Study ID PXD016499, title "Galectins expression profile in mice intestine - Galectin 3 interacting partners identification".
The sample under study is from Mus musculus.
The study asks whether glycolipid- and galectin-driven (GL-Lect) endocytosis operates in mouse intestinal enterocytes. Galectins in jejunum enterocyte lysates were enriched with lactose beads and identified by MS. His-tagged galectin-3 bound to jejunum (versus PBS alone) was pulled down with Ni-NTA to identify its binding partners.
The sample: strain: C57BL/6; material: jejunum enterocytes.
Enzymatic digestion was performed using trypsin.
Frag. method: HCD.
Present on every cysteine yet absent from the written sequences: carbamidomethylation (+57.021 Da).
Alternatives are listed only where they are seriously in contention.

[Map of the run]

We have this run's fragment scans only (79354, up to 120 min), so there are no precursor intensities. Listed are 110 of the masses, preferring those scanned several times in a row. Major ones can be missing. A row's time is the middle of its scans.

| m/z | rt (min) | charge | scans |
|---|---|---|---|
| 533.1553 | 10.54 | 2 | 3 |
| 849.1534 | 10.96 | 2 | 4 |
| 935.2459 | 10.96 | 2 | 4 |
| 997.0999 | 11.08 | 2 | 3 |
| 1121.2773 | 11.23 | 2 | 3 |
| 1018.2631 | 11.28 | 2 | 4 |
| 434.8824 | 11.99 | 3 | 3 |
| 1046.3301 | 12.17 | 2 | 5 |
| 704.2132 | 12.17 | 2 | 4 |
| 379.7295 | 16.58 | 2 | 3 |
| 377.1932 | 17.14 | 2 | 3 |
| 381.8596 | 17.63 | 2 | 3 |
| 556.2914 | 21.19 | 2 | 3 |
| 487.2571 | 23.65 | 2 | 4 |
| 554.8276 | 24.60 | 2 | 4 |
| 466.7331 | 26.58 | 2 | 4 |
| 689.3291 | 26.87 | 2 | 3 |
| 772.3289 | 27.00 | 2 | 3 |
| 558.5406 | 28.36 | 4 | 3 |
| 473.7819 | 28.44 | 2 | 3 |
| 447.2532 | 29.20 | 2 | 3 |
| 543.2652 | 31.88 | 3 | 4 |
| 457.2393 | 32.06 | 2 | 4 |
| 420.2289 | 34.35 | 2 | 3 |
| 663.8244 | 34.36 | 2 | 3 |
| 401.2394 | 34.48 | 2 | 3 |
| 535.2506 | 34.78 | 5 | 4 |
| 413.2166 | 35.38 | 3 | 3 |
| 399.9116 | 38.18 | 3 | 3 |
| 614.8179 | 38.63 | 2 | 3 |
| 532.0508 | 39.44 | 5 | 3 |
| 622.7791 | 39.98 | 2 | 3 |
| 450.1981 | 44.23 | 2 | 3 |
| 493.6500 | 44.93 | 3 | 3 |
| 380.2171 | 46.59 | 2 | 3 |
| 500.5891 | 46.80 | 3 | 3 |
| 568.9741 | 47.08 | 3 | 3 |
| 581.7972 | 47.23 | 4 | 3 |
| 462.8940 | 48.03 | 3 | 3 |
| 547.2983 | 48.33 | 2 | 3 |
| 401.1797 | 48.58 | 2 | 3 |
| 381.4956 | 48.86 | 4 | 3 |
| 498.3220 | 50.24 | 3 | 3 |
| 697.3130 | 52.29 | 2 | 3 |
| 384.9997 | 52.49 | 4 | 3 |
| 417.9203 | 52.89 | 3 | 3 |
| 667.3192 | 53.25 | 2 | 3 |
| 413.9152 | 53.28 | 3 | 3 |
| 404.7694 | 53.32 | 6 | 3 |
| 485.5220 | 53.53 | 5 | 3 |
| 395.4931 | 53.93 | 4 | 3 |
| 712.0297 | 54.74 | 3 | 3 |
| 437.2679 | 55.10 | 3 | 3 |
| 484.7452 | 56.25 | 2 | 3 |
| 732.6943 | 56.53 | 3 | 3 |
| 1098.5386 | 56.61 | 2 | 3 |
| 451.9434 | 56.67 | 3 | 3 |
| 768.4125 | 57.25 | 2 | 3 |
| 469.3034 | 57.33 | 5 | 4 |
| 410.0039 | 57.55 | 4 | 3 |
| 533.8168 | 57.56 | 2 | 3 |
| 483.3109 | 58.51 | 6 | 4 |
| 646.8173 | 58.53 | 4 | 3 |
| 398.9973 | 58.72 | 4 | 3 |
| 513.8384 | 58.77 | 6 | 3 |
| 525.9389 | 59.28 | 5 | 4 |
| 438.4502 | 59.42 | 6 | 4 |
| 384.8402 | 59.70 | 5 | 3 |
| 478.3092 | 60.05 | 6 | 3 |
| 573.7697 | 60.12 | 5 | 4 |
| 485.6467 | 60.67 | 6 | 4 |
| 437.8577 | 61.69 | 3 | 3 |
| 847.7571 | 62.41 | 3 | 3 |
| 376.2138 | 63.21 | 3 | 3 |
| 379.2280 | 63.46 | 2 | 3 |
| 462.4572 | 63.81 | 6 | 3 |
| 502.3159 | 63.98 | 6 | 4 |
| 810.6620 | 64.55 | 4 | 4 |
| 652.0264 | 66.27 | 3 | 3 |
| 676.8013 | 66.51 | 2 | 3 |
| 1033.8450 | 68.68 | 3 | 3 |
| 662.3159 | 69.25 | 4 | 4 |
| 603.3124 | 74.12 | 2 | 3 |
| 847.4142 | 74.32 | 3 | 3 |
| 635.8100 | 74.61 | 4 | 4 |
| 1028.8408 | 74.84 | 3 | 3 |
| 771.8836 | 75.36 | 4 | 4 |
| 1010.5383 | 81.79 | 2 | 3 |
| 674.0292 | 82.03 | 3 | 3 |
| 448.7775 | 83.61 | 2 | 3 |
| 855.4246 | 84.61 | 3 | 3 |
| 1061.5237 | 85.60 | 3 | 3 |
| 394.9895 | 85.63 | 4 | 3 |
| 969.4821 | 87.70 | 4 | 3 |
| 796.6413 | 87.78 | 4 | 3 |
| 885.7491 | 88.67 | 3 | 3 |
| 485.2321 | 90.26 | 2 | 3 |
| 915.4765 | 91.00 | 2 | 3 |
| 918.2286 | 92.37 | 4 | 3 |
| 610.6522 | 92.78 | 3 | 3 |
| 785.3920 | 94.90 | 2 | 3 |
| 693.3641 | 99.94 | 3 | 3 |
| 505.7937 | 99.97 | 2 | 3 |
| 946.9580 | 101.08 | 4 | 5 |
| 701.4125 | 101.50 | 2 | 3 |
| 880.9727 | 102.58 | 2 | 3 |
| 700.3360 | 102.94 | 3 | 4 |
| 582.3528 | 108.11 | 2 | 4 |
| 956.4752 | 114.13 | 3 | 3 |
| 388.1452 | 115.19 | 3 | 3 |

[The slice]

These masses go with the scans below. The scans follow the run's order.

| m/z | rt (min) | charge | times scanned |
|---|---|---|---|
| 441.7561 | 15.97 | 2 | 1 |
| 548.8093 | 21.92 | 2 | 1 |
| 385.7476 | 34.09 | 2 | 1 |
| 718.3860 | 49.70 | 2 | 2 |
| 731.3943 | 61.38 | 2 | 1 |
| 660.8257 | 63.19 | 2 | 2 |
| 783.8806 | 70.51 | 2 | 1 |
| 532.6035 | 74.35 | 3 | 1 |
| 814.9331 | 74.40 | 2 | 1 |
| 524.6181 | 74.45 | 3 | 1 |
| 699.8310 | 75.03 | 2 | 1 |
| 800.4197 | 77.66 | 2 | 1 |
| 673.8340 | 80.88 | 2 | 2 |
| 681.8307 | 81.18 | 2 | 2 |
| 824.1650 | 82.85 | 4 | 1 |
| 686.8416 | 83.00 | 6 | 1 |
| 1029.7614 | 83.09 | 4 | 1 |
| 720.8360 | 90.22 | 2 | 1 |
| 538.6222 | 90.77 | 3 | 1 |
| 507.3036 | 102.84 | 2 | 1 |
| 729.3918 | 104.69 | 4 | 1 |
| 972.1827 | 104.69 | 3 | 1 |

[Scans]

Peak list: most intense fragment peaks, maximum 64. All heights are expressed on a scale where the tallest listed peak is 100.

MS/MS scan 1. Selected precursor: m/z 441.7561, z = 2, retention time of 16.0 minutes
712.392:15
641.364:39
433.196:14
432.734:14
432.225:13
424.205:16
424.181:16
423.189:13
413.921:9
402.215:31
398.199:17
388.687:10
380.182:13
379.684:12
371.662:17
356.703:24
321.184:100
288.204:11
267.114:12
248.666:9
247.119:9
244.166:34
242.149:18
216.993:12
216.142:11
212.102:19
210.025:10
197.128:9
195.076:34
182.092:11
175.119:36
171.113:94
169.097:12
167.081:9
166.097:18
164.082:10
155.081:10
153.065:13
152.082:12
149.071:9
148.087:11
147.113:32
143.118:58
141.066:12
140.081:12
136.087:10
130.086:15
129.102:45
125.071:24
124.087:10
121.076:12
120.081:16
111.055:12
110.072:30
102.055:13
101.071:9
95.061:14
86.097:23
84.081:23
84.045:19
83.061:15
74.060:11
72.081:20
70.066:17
Labelled peaks: 147.113 y1, 244.166 y2, 641.364 y6, 321.184 y6++, 712.392 y7, 356.703 y7++, 171.113 b2, 242.149 b3, 129.102 y1-H2O, 130.086 y1-NH3, 143.118 a2, 70.066 immonium P, 72.081 immonium V, 84.081 immonium K-NH3
What it could be:
1. AVAPGDKPK 95%

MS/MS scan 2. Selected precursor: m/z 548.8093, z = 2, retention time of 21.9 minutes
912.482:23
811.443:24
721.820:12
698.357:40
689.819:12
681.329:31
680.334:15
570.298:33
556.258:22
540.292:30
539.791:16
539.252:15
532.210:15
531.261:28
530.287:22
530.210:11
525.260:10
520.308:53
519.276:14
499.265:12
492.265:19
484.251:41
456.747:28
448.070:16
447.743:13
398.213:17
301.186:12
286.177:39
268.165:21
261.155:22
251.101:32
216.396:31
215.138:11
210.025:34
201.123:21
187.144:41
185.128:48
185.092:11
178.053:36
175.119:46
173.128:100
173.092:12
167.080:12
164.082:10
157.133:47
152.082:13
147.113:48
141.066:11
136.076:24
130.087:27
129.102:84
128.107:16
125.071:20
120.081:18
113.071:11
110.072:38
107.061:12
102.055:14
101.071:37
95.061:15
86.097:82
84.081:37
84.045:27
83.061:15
Labelled peaks: 147.113 y1, 261.155 y2, 398.213 y3, 499.265 y4, 570.298 y5, 698.357 y6, 811.443 y7, 912.482 y8, 456.747 y8++, 492.265 y9++, 185.128 b2, 286.177 b3, 129.102 y1-H2O, 130.087 y1-NH3, 681.329 y6-NH3, 447.743 y8-H2O++, 268.165 b3-H2O, 157.133 a2, 540.292 p-NH3++, 84.045 immonium Q-NH3, 84.081 immonium K-NH3, 86.097 immonium L/I, 101.071 immonium Q, 110.072 immonium H
What it could be:
1. LATLQATHNK 99%

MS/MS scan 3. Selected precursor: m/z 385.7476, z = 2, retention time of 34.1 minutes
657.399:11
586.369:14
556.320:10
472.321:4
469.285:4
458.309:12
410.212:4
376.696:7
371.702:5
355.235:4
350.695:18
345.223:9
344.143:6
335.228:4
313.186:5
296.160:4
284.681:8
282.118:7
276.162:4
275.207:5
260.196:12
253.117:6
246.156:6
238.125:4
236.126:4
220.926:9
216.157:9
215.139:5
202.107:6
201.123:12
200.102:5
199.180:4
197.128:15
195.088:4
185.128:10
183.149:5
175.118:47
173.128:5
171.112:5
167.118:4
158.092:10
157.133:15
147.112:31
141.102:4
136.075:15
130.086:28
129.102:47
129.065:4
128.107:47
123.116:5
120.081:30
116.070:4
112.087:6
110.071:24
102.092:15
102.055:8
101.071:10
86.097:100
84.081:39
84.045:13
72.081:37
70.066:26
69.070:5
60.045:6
Labelled peaks: 175.118 y1, 246.156 y2, 345.223 y3, 458.309 y4, 586.369 y5, 657.399 y6, 185.128 b2, 313.186 b3, 158.092 y1-NH3, 167.118 b2-H2O, 296.160 b3-NH3, 157.133 a2, 72.081 immonium V, 84.045 immonium Q-NH3, 86.097 immonium L/I, 101.071 immonium Q, 112.087 immonium R-NH3
What it could be:
1. IAQLVAR 90%

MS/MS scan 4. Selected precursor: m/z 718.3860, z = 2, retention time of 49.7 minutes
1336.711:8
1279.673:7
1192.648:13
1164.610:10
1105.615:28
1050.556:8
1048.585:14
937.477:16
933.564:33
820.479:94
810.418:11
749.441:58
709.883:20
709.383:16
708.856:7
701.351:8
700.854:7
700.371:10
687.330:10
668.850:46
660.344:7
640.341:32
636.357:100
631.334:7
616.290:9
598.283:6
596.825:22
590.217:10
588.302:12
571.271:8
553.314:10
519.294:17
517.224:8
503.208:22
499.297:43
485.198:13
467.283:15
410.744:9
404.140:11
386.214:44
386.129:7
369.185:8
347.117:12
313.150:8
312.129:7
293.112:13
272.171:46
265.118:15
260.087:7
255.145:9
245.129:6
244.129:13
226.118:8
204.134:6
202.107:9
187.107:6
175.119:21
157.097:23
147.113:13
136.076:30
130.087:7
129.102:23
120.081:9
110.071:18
Labelled peaks: 175.119 y1, 272.171 y2, 386.214 y3, 499.297 y4, 636.357 y5, 749.441 y6, 820.479 y7, 410.744 y7++, 933.564 y8, 467.283 y8++, 1048.585 y9, 1105.615 y10, 553.314 y10++, 1192.648 y11, 596.825 y11++, 1279.673 y12, 640.341 y12++, 1336.711 y13, 668.850 y13++, 157.097 b2, 244.129 b3, 503.208 b6, 616.290 b7, 687.330 b8, 937.477 b10, 1050.556 b11, 1164.610 b12, 631.334 b13++, 255.145 y2-NH3, 369.185 y3-NH3, 660.344 y13-NH3++, 226.118 b3-H2O, 313.150 b4-H2O, 485.198 b6-H2O, 598.283 b7-H2O, 129.102 a2, 588.302 a7, 709.383 p-H2O++, 260.087 int. SGD, 347.117 int. SSGD, 110.071 immonium H, 709.883 p-H2O++ isotope
What it could be:
1. VGSSGDIALHLNPR 99%

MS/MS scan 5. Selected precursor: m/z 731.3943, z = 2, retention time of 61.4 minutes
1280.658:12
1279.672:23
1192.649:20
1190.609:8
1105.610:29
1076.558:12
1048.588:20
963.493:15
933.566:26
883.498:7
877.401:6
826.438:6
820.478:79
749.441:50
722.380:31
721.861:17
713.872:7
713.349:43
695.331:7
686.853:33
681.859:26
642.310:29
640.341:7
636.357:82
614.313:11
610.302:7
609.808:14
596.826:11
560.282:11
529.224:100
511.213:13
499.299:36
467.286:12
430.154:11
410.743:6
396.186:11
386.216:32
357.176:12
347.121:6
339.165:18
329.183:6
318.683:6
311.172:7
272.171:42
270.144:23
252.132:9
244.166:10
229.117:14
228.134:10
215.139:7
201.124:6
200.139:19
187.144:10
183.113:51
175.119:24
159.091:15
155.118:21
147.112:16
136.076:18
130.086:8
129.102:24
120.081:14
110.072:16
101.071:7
Relative to scan 4, the neutral mass is about 26.02 Da heavier. Recurring here: that scan's y8, y8++, y9, y10, y11, y11++, y12 and y12++. Shifted by that mass: that scan's b2 to 183.113, b3 to 270.144, b6 to 529.224, b7 to 642.310, b8 to 713.349.
Labelled peaks: 175.119 y1, 272.171 y2, 386.216 y3, 499.299 y4, 636.357 y5, 749.441 y6, 820.478 y7, 410.743 y7++, 933.566 y8, 467.286 y8++, 1048.588 y9, 1105.610 y10, 1192.649 y11, 596.826 y11++, 1279.672 y12, 640.341 y12++, 183.113 b2, 270.144 b3, 357.176 b4, 529.224 b6, 642.310 b7, 713.349 b8, 826.438 b9, 963.493 b10, 1190.609 b12, 252.132 b3-H2O, 339.165 b4-H2O, 396.186 b5-H2O, 511.213 b6-H2O, 695.331 b8-H2O, 155.118 a2, 329.183 a4, 614.313 a7, 722.380 p-H2O++, 200.139 int. LN-CO, 201.124 int. DI-CO, 228.134 int. LN, 229.117 int. DI, 347.121 int. SSGD, 110.072 immonium H
What it could be:
1. (+26.02)-VGSSGDIALHLNPR 60%
2. anything else 40%

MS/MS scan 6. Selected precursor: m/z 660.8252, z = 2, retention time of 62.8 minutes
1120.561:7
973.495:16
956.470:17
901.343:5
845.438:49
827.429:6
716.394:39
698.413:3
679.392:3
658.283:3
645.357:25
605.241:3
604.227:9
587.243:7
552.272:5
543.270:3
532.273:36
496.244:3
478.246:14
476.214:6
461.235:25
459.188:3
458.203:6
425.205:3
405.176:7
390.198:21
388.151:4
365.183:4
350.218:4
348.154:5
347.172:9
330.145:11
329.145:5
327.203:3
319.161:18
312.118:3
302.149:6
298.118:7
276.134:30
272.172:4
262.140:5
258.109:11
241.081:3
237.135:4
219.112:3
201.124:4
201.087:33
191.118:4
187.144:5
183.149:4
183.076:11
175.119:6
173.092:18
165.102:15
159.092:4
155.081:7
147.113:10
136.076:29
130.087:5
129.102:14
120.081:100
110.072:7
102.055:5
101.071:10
Labelled peaks: 147.113 y1, 262.140 y2, 319.161 y3, 390.198 y4, 461.235 y5, 532.273 y6, 645.357 y7, 716.394 y8, 845.438 y9, 973.495 y10, 1120.561 y11, 201.087 b2, 348.154 b3, 476.214 b4, 129.102 y1-H2O, 130.087 y1-NH3, 827.429 y9-H2O, 956.470 y10-NH3, 478.246 y10-H2O++, 552.272 y11-NH3++, 183.076 b2-H2O, 330.145 b3-H2O, 458.203 b4-H2O, 459.188 b4-NH3, 587.243 b5-H2O, 658.283 b6-H2O, 102.055 a1, 173.092 a2, 191.118 int. AF-CO, 219.112 int. AF, 258.109 int. QE, 276.134 int. FQ, 327.203 int. ALAA, 329.145 int. QEA, 347.172 int. AFQ, 405.176 int. FQE, 101.071 immonium Q, 120.081 immonium F
What it could be:
1. EAFQEALAAAGDK 99%

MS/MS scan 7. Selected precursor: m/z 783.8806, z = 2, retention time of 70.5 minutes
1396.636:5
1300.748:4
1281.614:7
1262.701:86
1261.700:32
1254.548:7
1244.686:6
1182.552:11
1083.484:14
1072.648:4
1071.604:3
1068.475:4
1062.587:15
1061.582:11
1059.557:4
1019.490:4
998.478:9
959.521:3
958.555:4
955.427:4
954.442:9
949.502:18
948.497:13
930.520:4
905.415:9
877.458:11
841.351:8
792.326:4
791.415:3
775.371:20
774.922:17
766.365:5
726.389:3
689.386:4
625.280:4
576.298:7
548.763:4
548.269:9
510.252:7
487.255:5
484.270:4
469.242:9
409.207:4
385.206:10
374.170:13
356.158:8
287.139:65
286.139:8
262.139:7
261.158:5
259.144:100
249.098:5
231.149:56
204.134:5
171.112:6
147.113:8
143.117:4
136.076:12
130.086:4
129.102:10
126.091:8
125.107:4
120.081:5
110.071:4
Labelled peaks: 147.113 y1, 262.139 y2, 409.207 y3, 510.252 y4, 625.280 y5, 841.351 y7, 954.442 y8, 1083.484 y9, 1182.552 y10, 1281.614 y11, 1396.636 y12, 171.112 b1, 286.139 b2, 385.206 b3, 484.270 b4, 129.102 y1-H2O, 130.086 y1-NH3, 143.117 a1, 775.371 p-NH3++, 120.081 immonium F
What it could be:
1. (+42.01)-KDVVELTDDTFDK 85%
2. anything else 15%

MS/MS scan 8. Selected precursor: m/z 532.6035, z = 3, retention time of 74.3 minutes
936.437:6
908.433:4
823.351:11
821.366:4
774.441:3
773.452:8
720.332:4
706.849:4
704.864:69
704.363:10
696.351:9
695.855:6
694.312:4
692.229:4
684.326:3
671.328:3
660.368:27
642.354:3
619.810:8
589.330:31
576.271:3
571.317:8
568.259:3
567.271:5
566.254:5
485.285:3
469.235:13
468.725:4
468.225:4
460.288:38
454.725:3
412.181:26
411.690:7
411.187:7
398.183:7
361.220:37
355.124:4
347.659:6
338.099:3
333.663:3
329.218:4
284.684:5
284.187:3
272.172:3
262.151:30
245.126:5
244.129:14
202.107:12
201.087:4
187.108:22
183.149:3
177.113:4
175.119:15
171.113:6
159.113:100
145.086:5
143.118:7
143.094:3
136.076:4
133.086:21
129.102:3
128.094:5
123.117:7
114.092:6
Labelled peaks: no ion series assigned
What it could be: no confident match

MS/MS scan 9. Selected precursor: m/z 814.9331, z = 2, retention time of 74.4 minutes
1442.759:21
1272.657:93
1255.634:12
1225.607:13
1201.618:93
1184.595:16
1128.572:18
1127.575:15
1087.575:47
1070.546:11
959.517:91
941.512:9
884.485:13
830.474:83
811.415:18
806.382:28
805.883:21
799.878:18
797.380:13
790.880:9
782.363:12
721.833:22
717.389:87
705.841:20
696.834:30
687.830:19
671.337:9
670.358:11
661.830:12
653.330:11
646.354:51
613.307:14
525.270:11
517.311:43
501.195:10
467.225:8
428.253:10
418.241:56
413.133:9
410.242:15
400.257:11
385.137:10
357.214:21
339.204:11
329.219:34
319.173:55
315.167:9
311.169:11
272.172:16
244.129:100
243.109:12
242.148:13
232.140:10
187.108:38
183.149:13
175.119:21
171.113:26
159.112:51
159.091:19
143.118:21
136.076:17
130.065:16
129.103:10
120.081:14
Labelled peaks: no ion series assigned
What it could be: no peptide assigned

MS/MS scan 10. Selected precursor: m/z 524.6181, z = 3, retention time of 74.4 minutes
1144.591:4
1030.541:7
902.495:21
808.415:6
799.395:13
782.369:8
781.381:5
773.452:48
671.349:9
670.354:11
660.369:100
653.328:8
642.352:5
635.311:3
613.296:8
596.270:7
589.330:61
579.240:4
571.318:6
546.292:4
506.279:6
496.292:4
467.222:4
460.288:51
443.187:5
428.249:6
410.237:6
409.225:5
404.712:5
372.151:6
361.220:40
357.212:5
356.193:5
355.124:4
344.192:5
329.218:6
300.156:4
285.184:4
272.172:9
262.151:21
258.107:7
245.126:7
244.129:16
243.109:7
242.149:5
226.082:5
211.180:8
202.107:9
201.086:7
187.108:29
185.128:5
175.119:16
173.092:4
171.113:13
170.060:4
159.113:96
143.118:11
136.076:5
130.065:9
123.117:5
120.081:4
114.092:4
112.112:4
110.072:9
Labelled peaks: 175.119 y1, 262.151 y2, 361.220 y3, 460.288 y4, 589.330 y5, 660.369 y6, 773.452 y7, 902.495 y8, 1144.591 y10, 187.108 b2, 244.129 b3, 357.212 b4, 428.249 b5, 670.354 b7, 799.395 b8, 245.126 y2-NH3, 344.192 y3-NH3, 571.318 y5-H2O, 642.352 y6-H2O, 410.237 b5-H2O, 653.328 b7-NH3, 781.381 b8-H2O, 782.369 b8-NH3, 159.113 a2, 329.218 a4, 143.118 int. GL-CO, 171.113 int. GL, 173.092 int. AE-CO, 185.128 int. LA, 201.086 int. AE, 242.149 int. GLA, 243.109 int. NQ, 258.107 int. QE, 300.156 int. AEV, 356.193 int. GLAN, 372.151 int. NQE, 443.187 int. ANQE
What it could be:
1. SVGLANQELAEVVSR 99%

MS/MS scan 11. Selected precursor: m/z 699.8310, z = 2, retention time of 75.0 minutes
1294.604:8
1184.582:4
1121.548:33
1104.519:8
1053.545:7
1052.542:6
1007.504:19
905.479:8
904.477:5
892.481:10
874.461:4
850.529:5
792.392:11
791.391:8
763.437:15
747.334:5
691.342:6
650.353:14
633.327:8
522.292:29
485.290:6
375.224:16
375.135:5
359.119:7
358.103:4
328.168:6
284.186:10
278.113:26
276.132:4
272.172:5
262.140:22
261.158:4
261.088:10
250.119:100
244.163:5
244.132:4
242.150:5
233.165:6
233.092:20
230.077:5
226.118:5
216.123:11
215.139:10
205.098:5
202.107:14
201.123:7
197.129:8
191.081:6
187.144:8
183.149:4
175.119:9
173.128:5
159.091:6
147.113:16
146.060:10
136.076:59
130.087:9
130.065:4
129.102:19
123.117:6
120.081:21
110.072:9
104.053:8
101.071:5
Labelled peaks: 147.113 y1, 262.140 y2, 375.224 y3, 522.292 y4, 650.353 y5, 763.437 y6, 892.481 y7, 1007.504 y8, 1121.548 y9, 278.113 b2, 129.102 y1-H2O, 130.087 y1-NH3, 244.132 y2-H2O, 633.327 y5-NH3, 874.461 y7-H2O, 1104.519 y9-NH3, 261.088 b2-NH3, 250.119 a2, 230.077 int. ND, 233.165 int. FL-CO, 242.150 int. LQ, 261.158 int. FL, 276.132 int. QF, 359.119 int. NDE, 101.071 immonium Q, 120.081 immonium F, 136.076 immonium Y
What it could be:
1. NYNDELQFLDK 99%

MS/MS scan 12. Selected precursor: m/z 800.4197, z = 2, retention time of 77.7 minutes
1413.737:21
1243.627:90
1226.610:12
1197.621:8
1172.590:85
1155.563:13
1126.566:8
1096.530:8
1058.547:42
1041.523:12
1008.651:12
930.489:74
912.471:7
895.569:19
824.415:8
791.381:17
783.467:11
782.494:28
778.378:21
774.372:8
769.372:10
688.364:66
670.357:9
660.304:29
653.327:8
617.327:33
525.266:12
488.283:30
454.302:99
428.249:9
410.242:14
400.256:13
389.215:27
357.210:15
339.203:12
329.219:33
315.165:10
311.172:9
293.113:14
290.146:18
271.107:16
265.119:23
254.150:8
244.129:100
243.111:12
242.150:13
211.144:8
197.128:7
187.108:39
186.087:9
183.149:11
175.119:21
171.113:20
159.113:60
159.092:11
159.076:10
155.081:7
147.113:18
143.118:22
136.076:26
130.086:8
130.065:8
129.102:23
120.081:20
Compared with scan 10, this peptide measures about 27.99 Da heavier. Shared peaks include scan 10's b2, b3, b4, b5, b7 and y1. Moved by the same mass: that scan's y2 to 290.146, y3 to 389.215, y4 to 488.283, y5 to 617.327, y6 to 688.364.
Labelled peaks: 175.119 y1, 290.146 y2, 389.215 y3, 488.283 y4, 617.327 y5, 688.364 y6, 930.489 y8, 1058.547 y9, 1172.590 y10, 1243.627 y11, 1413.737 y13, 187.108 b2, 244.129 b3, 357.210 b4, 428.249 b5, 670.357 b7, 912.471 b9, 1041.523 y9-NH3, 1155.563 y10-NH3, 1226.610 y11-NH3, 339.203 b4-H2O, 410.242 b5-H2O, 525.266 b6-NH3, 653.327 b7-NH3, 159.113 a2, 329.219 a4, 400.256 a5, 143.118 int. GL-CO, 171.113 int. GL, 186.087 int. AN, 242.150 int. GLA, 243.111 int. NQ
What it could be:
1. SVGLANQELAEVVS(+27.99)R 90%

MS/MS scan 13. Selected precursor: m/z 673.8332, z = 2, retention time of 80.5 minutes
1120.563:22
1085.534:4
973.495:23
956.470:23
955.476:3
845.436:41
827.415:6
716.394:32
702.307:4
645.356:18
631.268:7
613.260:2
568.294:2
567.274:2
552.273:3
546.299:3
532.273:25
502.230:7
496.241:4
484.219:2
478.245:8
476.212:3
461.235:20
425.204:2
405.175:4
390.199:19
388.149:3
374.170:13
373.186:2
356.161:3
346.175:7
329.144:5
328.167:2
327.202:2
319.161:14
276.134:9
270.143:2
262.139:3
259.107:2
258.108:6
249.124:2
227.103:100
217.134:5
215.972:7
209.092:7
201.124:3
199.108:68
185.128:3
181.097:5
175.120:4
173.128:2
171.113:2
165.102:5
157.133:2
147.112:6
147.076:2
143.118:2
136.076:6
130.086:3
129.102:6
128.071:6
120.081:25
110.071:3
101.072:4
Against scan 6, the neutral mass is about 26.02 Da heavier. Shared peaks include scan 6's y4, y5, y6, y7, y8, y9, y10 and y11. Shifted by that mass: that scan's b2 to 227.103, b3 to 374.170, b4 to 502.230.
Labelled peaks: 147.112 y1, 262.139 y2, 319.161 y3, 390.199 y4, 461.235 y5, 532.273 y6, 645.356 y7, 716.394 y8, 845.436 y9, 973.495 y10, 1120.563 y11, 227.103 b2, 374.170 b3, 502.230 b4, 631.268 b5, 702.307 b6, 1085.534 b11, 129.102 y1-H2O, 130.086 y1-NH3, 955.476 y10-H2O, 956.470 y10-NH3, 478.245 y10-H2O++, 552.273 y11-NH3++, 209.092 b2-H2O, 356.161 b3-H2O, 484.219 b4-H2O, 613.260 b5-H2O, 128.071 a1, 199.108 a2, 346.175 a3, 157.133 int. AL-CO, 185.128 int. AL, 258.108 int. QE, 276.134 int. FQ, 327.202 int. ALAA, 329.144 int. QEA, 405.175 int. FQE, 476.212 int. AFQE, 101.072 immonium Q, 120.081 immonium F
What it could be:
1. (+26.02)-EAFQEALAAAGDK 85%
2. anything else 15%

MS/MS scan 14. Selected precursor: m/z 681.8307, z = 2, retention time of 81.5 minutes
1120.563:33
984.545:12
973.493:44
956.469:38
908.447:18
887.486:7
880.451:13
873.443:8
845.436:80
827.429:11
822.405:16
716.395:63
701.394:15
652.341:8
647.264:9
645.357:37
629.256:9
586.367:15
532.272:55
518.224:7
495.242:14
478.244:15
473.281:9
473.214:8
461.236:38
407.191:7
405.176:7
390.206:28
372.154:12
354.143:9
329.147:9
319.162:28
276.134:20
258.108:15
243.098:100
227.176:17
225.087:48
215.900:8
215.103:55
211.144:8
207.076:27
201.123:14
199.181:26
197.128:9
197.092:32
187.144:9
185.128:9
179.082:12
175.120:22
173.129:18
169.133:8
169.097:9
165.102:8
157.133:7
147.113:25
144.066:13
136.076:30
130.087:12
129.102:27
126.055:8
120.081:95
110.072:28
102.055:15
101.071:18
Relative to scan 6, the neutral mass is about 42.01 Da heavier. Recurring here: scan 6's y3, y5, y6, y7, y8, y9, y10 and y11. Moved by the same mass: that scan's b2 to 243.098, b4 to 518.224.
Labelled peaks: 147.113 y1, 319.162 y3, 461.236 y5, 532.272 y6, 645.357 y7, 716.395 y8, 845.436 y9, 973.493 y10, 1120.563 y11, 243.098 b2, 518.224 b4, 647.264 b5, 129.102 y1-H2O, 130.087 y1-NH3, 827.429 y9-H2O, 956.469 y10-NH3, 478.244 y10-H2O++, 225.087 b2-H2O, 372.154 b3-H2O, 629.256 b5-H2O, 144.066 a1, 215.103 a2, 157.133 int. AL-CO, 185.128 int. AL, 258.108 int. QE, 276.134 int. FQ, 329.147 int. QEA, 405.176 int. FQE, 101.071 immonium Q, 102.055 immonium E, 120.081 immonium F
What it could be:
1. (+42.01)-EAFQEALAAAGDK 65%
2. anything else 35%

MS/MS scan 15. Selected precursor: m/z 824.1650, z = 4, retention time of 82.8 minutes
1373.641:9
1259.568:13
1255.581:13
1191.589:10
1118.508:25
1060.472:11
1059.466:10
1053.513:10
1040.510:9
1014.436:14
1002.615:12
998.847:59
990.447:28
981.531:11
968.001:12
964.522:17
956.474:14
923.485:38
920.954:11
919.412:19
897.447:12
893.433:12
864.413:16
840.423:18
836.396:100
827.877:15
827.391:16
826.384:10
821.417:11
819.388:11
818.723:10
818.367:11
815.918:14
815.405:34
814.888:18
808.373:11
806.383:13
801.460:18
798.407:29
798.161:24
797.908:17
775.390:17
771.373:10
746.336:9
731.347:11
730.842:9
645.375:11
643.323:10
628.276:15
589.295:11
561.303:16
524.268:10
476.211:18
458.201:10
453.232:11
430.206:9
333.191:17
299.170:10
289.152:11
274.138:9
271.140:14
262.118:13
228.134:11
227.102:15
Labelled peaks: no ion series assigned
What it could be: no reliable match

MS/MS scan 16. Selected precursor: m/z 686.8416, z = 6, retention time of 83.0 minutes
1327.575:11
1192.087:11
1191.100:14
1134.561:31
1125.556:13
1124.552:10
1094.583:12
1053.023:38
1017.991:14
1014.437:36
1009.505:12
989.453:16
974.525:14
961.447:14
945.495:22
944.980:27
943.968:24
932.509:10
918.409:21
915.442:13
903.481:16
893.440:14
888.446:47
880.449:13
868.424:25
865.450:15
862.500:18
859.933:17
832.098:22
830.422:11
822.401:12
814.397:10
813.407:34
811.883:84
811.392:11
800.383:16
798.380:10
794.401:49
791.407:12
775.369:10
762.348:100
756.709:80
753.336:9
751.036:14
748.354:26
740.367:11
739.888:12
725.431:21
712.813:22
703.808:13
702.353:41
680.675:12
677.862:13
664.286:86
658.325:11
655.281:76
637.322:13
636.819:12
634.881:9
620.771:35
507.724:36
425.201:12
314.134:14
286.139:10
Labelled peaks: 725.431 y6, 862.500 y7, 791.407 y13++, 859.933 y14++, 888.446 y15++, 944.980 y16++, 1009.505 y17++, 1053.023 y18++, 702.353 y18+++, 1134.561 y19++, 756.709 y19+++, 1191.100 y20++, 794.401 y20+++, 832.098 y21+++, 1014.437 b9, 507.724 b9++, 620.771 b11++, 1327.575 b12, 664.286 b12++, 712.813 b13++, 762.348 b14++, 811.883 b15++, 868.424 b16++, 1125.556 y19-H2O++, 655.281 b12-H2O++, 703.808 b13-H2O++, 753.336 b14-H2O++, 314.134 int. PES
What it could be:
1. GDHRYPSSNPESPVVILYSEIGHEEFSNIHHQLISK 90%

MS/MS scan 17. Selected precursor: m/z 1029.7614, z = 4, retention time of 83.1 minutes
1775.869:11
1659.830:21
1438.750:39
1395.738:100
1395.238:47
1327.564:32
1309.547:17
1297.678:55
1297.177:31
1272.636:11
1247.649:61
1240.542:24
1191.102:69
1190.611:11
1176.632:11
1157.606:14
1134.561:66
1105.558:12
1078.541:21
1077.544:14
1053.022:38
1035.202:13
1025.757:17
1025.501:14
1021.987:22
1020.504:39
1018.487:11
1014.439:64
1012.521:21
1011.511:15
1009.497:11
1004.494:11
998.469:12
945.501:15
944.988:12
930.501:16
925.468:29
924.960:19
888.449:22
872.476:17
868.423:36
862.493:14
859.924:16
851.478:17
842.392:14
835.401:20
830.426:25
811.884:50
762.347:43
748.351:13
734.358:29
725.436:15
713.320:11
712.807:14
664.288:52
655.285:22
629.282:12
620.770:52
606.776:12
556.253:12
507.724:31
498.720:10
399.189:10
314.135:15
The same neutral mass as scan 16, at another charge and at about the same time. The peaks in common include that scan's y7, y14++, y15++, y16++, y17++, y18++, y19++ and y20++.
Labelled peaks: 725.436 y6, 862.493 y7, 1176.632 y10, 859.924 y14++, 1775.869 y15, 888.449 y15++, 944.988 y16++, 1009.497 y17++, 1053.022 y18++, 1134.561 y19++, 1191.102 y20++, 1247.649 y21++, 1297.177 y22++, 1395.238 y24++, 930.501 y24+++, 1438.750 y25++, 629.282 b5, 1014.439 b9, 507.724 b9++, 556.253 b10++, 1240.542 b11, 620.770 b11++, 1327.564 b12, 664.288 b12++, 712.807 b13++, 762.347 b14++, 811.884 b15++, 868.423 b16++, 924.960 b17++, 498.720 b9-H2O++, 1309.547 b12-H2O, 655.285 b12-H2O++, 1025.501 p-NH3++++, 314.135 int. PES, 925.468 b17++ isotope, 1025.757 p-NH3++++ isotope, 1297.678 y22++ isotope, 1395.738 y24++ isotope
What it could be:
1. GDHRYPSSNPESPVVILYSEIGHEEFSNIHHQLISK 99%

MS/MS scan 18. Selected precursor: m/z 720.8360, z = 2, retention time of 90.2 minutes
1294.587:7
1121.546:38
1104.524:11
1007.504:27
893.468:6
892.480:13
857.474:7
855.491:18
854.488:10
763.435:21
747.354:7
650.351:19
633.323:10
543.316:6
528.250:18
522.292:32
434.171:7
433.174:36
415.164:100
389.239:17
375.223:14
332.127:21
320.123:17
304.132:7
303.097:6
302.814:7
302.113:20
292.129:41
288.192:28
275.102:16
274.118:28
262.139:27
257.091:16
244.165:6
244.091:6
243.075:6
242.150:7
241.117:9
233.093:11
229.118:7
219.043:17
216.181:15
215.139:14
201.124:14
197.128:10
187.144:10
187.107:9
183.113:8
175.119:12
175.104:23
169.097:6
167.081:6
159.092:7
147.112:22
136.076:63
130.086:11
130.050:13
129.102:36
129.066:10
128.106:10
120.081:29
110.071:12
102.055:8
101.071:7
Relative to scan 11, the neutral mass is about 42.01 Da heavier. The peaks in common include scan 11's y2, y3, y4, y5, y6, y7, y8 and y9. Moved by the same mass: that scan's b2 to 320.123.
Labelled peaks: 147.112 y1, 262.139 y2, 375.223 y3, 522.292 y4, 650.351 y5, 763.435 y6, 892.480 y7, 1007.504 y8, 1121.546 y9, 320.123 b2, 434.171 b3, 129.102 y1-H2O, 130.086 y1-NH3, 633.323 y5-NH3, 1104.524 y9-NH3, 302.113 b2-H2O, 303.097 b2-NH3, 129.066 a1, 292.129 a2, 201.124 int. LD-CO, 229.118 int. LD, 242.150 int. LQ, 101.071 immonium Q, 102.055 immonium E, 120.081 immonium F, 136.076 immonium Y
What it could be:
1. (+42.01)-NYNDELQFLDK 60%
2. anything else 40%

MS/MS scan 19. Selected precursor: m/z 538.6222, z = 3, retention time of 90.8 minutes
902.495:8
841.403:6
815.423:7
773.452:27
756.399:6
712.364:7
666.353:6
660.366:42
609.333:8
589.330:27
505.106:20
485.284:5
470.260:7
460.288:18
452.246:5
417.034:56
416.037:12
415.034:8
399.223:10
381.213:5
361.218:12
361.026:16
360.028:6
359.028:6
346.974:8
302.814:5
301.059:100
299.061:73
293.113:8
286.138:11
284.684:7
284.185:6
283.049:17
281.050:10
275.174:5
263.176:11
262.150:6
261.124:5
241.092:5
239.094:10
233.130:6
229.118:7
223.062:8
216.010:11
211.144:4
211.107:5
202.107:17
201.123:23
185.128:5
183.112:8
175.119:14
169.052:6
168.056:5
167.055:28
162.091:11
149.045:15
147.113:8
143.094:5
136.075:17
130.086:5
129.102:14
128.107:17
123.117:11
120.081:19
Relative to scan 10, this peptide measures about 42.01 Da heavier. The peaks in common include scan 10's y1, y2, y3, y4, y5, y6, y7 and y8. Shifted by that mass: that scan's b2 to 229.118, b3 to 286.138, b4 to 399.223, b5 to 470.260, b7 to 712.364.
Labelled peaks: 175.119 y1, 262.150 y2, 361.218 y3, 460.288 y4, 589.330 y5, 660.366 y6, 773.452 y7, 902.495 y8, 229.118 b2, 286.138 b3, 399.223 b4, 470.260 b5, 712.364 b7, 841.403 b8, 211.107 b2-H2O, 381.213 b4-H2O, 452.246 b5-H2O, 201.123 a2
What it could be:
1. (+42.01)-SVGLANQELAEVVSR 75%
2. anything else 25%

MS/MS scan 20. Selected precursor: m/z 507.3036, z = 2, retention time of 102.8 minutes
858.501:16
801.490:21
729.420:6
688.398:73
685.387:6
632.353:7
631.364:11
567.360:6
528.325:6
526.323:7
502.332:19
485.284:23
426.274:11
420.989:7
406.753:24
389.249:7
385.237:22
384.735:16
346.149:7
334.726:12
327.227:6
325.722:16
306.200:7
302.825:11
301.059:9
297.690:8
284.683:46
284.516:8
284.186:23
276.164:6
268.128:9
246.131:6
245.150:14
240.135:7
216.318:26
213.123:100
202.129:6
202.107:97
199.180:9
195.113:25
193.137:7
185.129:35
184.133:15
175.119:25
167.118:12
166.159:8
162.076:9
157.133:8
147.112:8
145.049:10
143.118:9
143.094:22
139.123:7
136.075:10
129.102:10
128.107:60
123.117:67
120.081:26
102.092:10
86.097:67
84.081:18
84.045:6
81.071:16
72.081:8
Labelled peaks: 175.119 y1, 276.164 y2, 389.249 y3, 502.332 y4, 688.398 y6, 801.490 y7, 858.501 y8, 213.123 b2, 195.113 b2-H2O, 128.107 a1, 185.129 a2, 84.045 immonium E-H2O, 86.097 immonium L/I
What it could be:
1. (+42.01)-IGIGELITR 85%
2. anything else 15%

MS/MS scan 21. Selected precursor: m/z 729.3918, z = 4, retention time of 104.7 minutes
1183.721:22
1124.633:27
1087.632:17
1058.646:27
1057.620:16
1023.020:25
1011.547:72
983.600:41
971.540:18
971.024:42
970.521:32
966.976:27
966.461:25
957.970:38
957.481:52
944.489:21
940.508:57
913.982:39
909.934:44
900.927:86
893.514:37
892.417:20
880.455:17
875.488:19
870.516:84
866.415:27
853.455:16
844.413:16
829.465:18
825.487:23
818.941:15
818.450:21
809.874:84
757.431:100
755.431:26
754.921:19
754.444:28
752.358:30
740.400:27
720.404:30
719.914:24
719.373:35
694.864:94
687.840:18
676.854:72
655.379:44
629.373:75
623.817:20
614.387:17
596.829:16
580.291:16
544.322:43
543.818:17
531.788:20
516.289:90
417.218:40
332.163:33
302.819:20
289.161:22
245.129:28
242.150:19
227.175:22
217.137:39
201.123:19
Labelled peaks: 289.161 y2, 417.218 y3, 516.289 y4, 629.373 y5, 757.431 y6, 870.516 y7, 983.600 y8, 1183.721 y10, 829.465 b7, 944.489 b8, 580.291 b10++, 623.817 b11++, 687.840 b12++, 752.358 b13++, 809.874 b14++, 866.415 b15++, 909.934 b16++, 966.461 b17++, 1023.020 b18++, 740.400 y6-NH3, 900.927 b16-H2O++, 957.481 b17-H2O++, 957.970 b17-NH3++, 201.123 int. IS, 227.175 int. LL, 242.150 int. IQ
What it could be:
1. HIQHTLVDSQSQEDISLLLQLVQNR 99%

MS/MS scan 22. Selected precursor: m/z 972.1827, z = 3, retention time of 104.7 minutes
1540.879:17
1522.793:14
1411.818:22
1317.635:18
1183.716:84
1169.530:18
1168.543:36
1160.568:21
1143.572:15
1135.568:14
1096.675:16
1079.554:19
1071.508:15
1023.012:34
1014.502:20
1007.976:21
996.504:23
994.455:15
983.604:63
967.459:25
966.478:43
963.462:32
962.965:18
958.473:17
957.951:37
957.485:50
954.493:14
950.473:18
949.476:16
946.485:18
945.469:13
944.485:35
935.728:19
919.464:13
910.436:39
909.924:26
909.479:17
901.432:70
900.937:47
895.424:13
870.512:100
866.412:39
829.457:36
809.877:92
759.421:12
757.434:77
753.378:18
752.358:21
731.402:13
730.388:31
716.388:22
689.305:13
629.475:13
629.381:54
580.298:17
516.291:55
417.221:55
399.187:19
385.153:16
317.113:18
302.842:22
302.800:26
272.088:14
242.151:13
Same neutral mass as scan 21, in a different charge state and at about the same time. Recurring here: scan 21's b18++, y3, y4, y5, y6, y7, y8 and y10.
Labelled peaks: 417.221 y3, 516.291 y4, 629.381 y5, 757.434 y6, 870.512 y7, 983.604 y8, 1096.675 y9, 1183.716 y10, 1411.818 y12, 1540.879 y13, 730.388 b6, 829.457 b7, 944.485 b8, 580.298 b10++, 752.358 b13++, 809.877 b14++, 866.412 b15++, 909.924 b16++, 966.478 b17++, 1023.012 b18++, 1079.554 b19++, 1143.572 b20++, 1014.502 b9-NH3, 900.937 b16-H2O++, 901.432 b16-NH3++, 957.485 b17-H2O++, 957.951 b17-NH3++
What it could be:
1. HIQHTLVDSQSQEDISLLLQLVQNR 99%

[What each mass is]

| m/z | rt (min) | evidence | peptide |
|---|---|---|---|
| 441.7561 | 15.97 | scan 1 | AVAPGDKPK |
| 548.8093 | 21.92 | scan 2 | LATLQATHNK |
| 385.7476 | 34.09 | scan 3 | IAQLVAR |
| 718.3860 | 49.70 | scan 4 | VGSSGDIALHLNPR |
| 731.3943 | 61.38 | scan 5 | (+26.02)-VGSSGDIALHLNPR (uncertain) |
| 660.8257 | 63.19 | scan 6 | EAFQEALAAAGDK |
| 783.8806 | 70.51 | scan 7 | (+42.01)-KDVVELTDDTFDK |
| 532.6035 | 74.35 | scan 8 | unknown |
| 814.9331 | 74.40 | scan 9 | unknown |
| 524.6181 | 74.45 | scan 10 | SVGLANQELAEVVSR |
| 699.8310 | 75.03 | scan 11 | NYNDELQFLDK |
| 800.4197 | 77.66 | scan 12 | SVGLANQELAEVVS(+27.99)R |
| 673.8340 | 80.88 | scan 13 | (+26.02)-EAFQEALAAAGDK |
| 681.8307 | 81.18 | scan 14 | (+42.01)-EAFQEALAAAGDK (uncertain) |
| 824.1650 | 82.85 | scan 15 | unknown |
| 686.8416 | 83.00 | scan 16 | GDHRYPSSNPESPVVILYSEIGHEEFSNIHHQLISK |
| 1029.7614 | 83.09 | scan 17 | GDHRYPSSNPESPVVILYSEIGHEEFSNIHHQLISK |
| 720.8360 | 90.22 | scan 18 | (+42.01)-NYNDELQFLDK (uncertain) |
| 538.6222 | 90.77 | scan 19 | (+42.01)-SVGLANQELAEVVSR (uncertain) |
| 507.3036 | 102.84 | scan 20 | (+42.01)-IGIGELITR |
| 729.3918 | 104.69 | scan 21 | HIQHTLVDSQSQEDISLLLQLVQNR |
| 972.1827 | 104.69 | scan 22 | HIQHTLVDSQSQEDISLLLQLVQNR |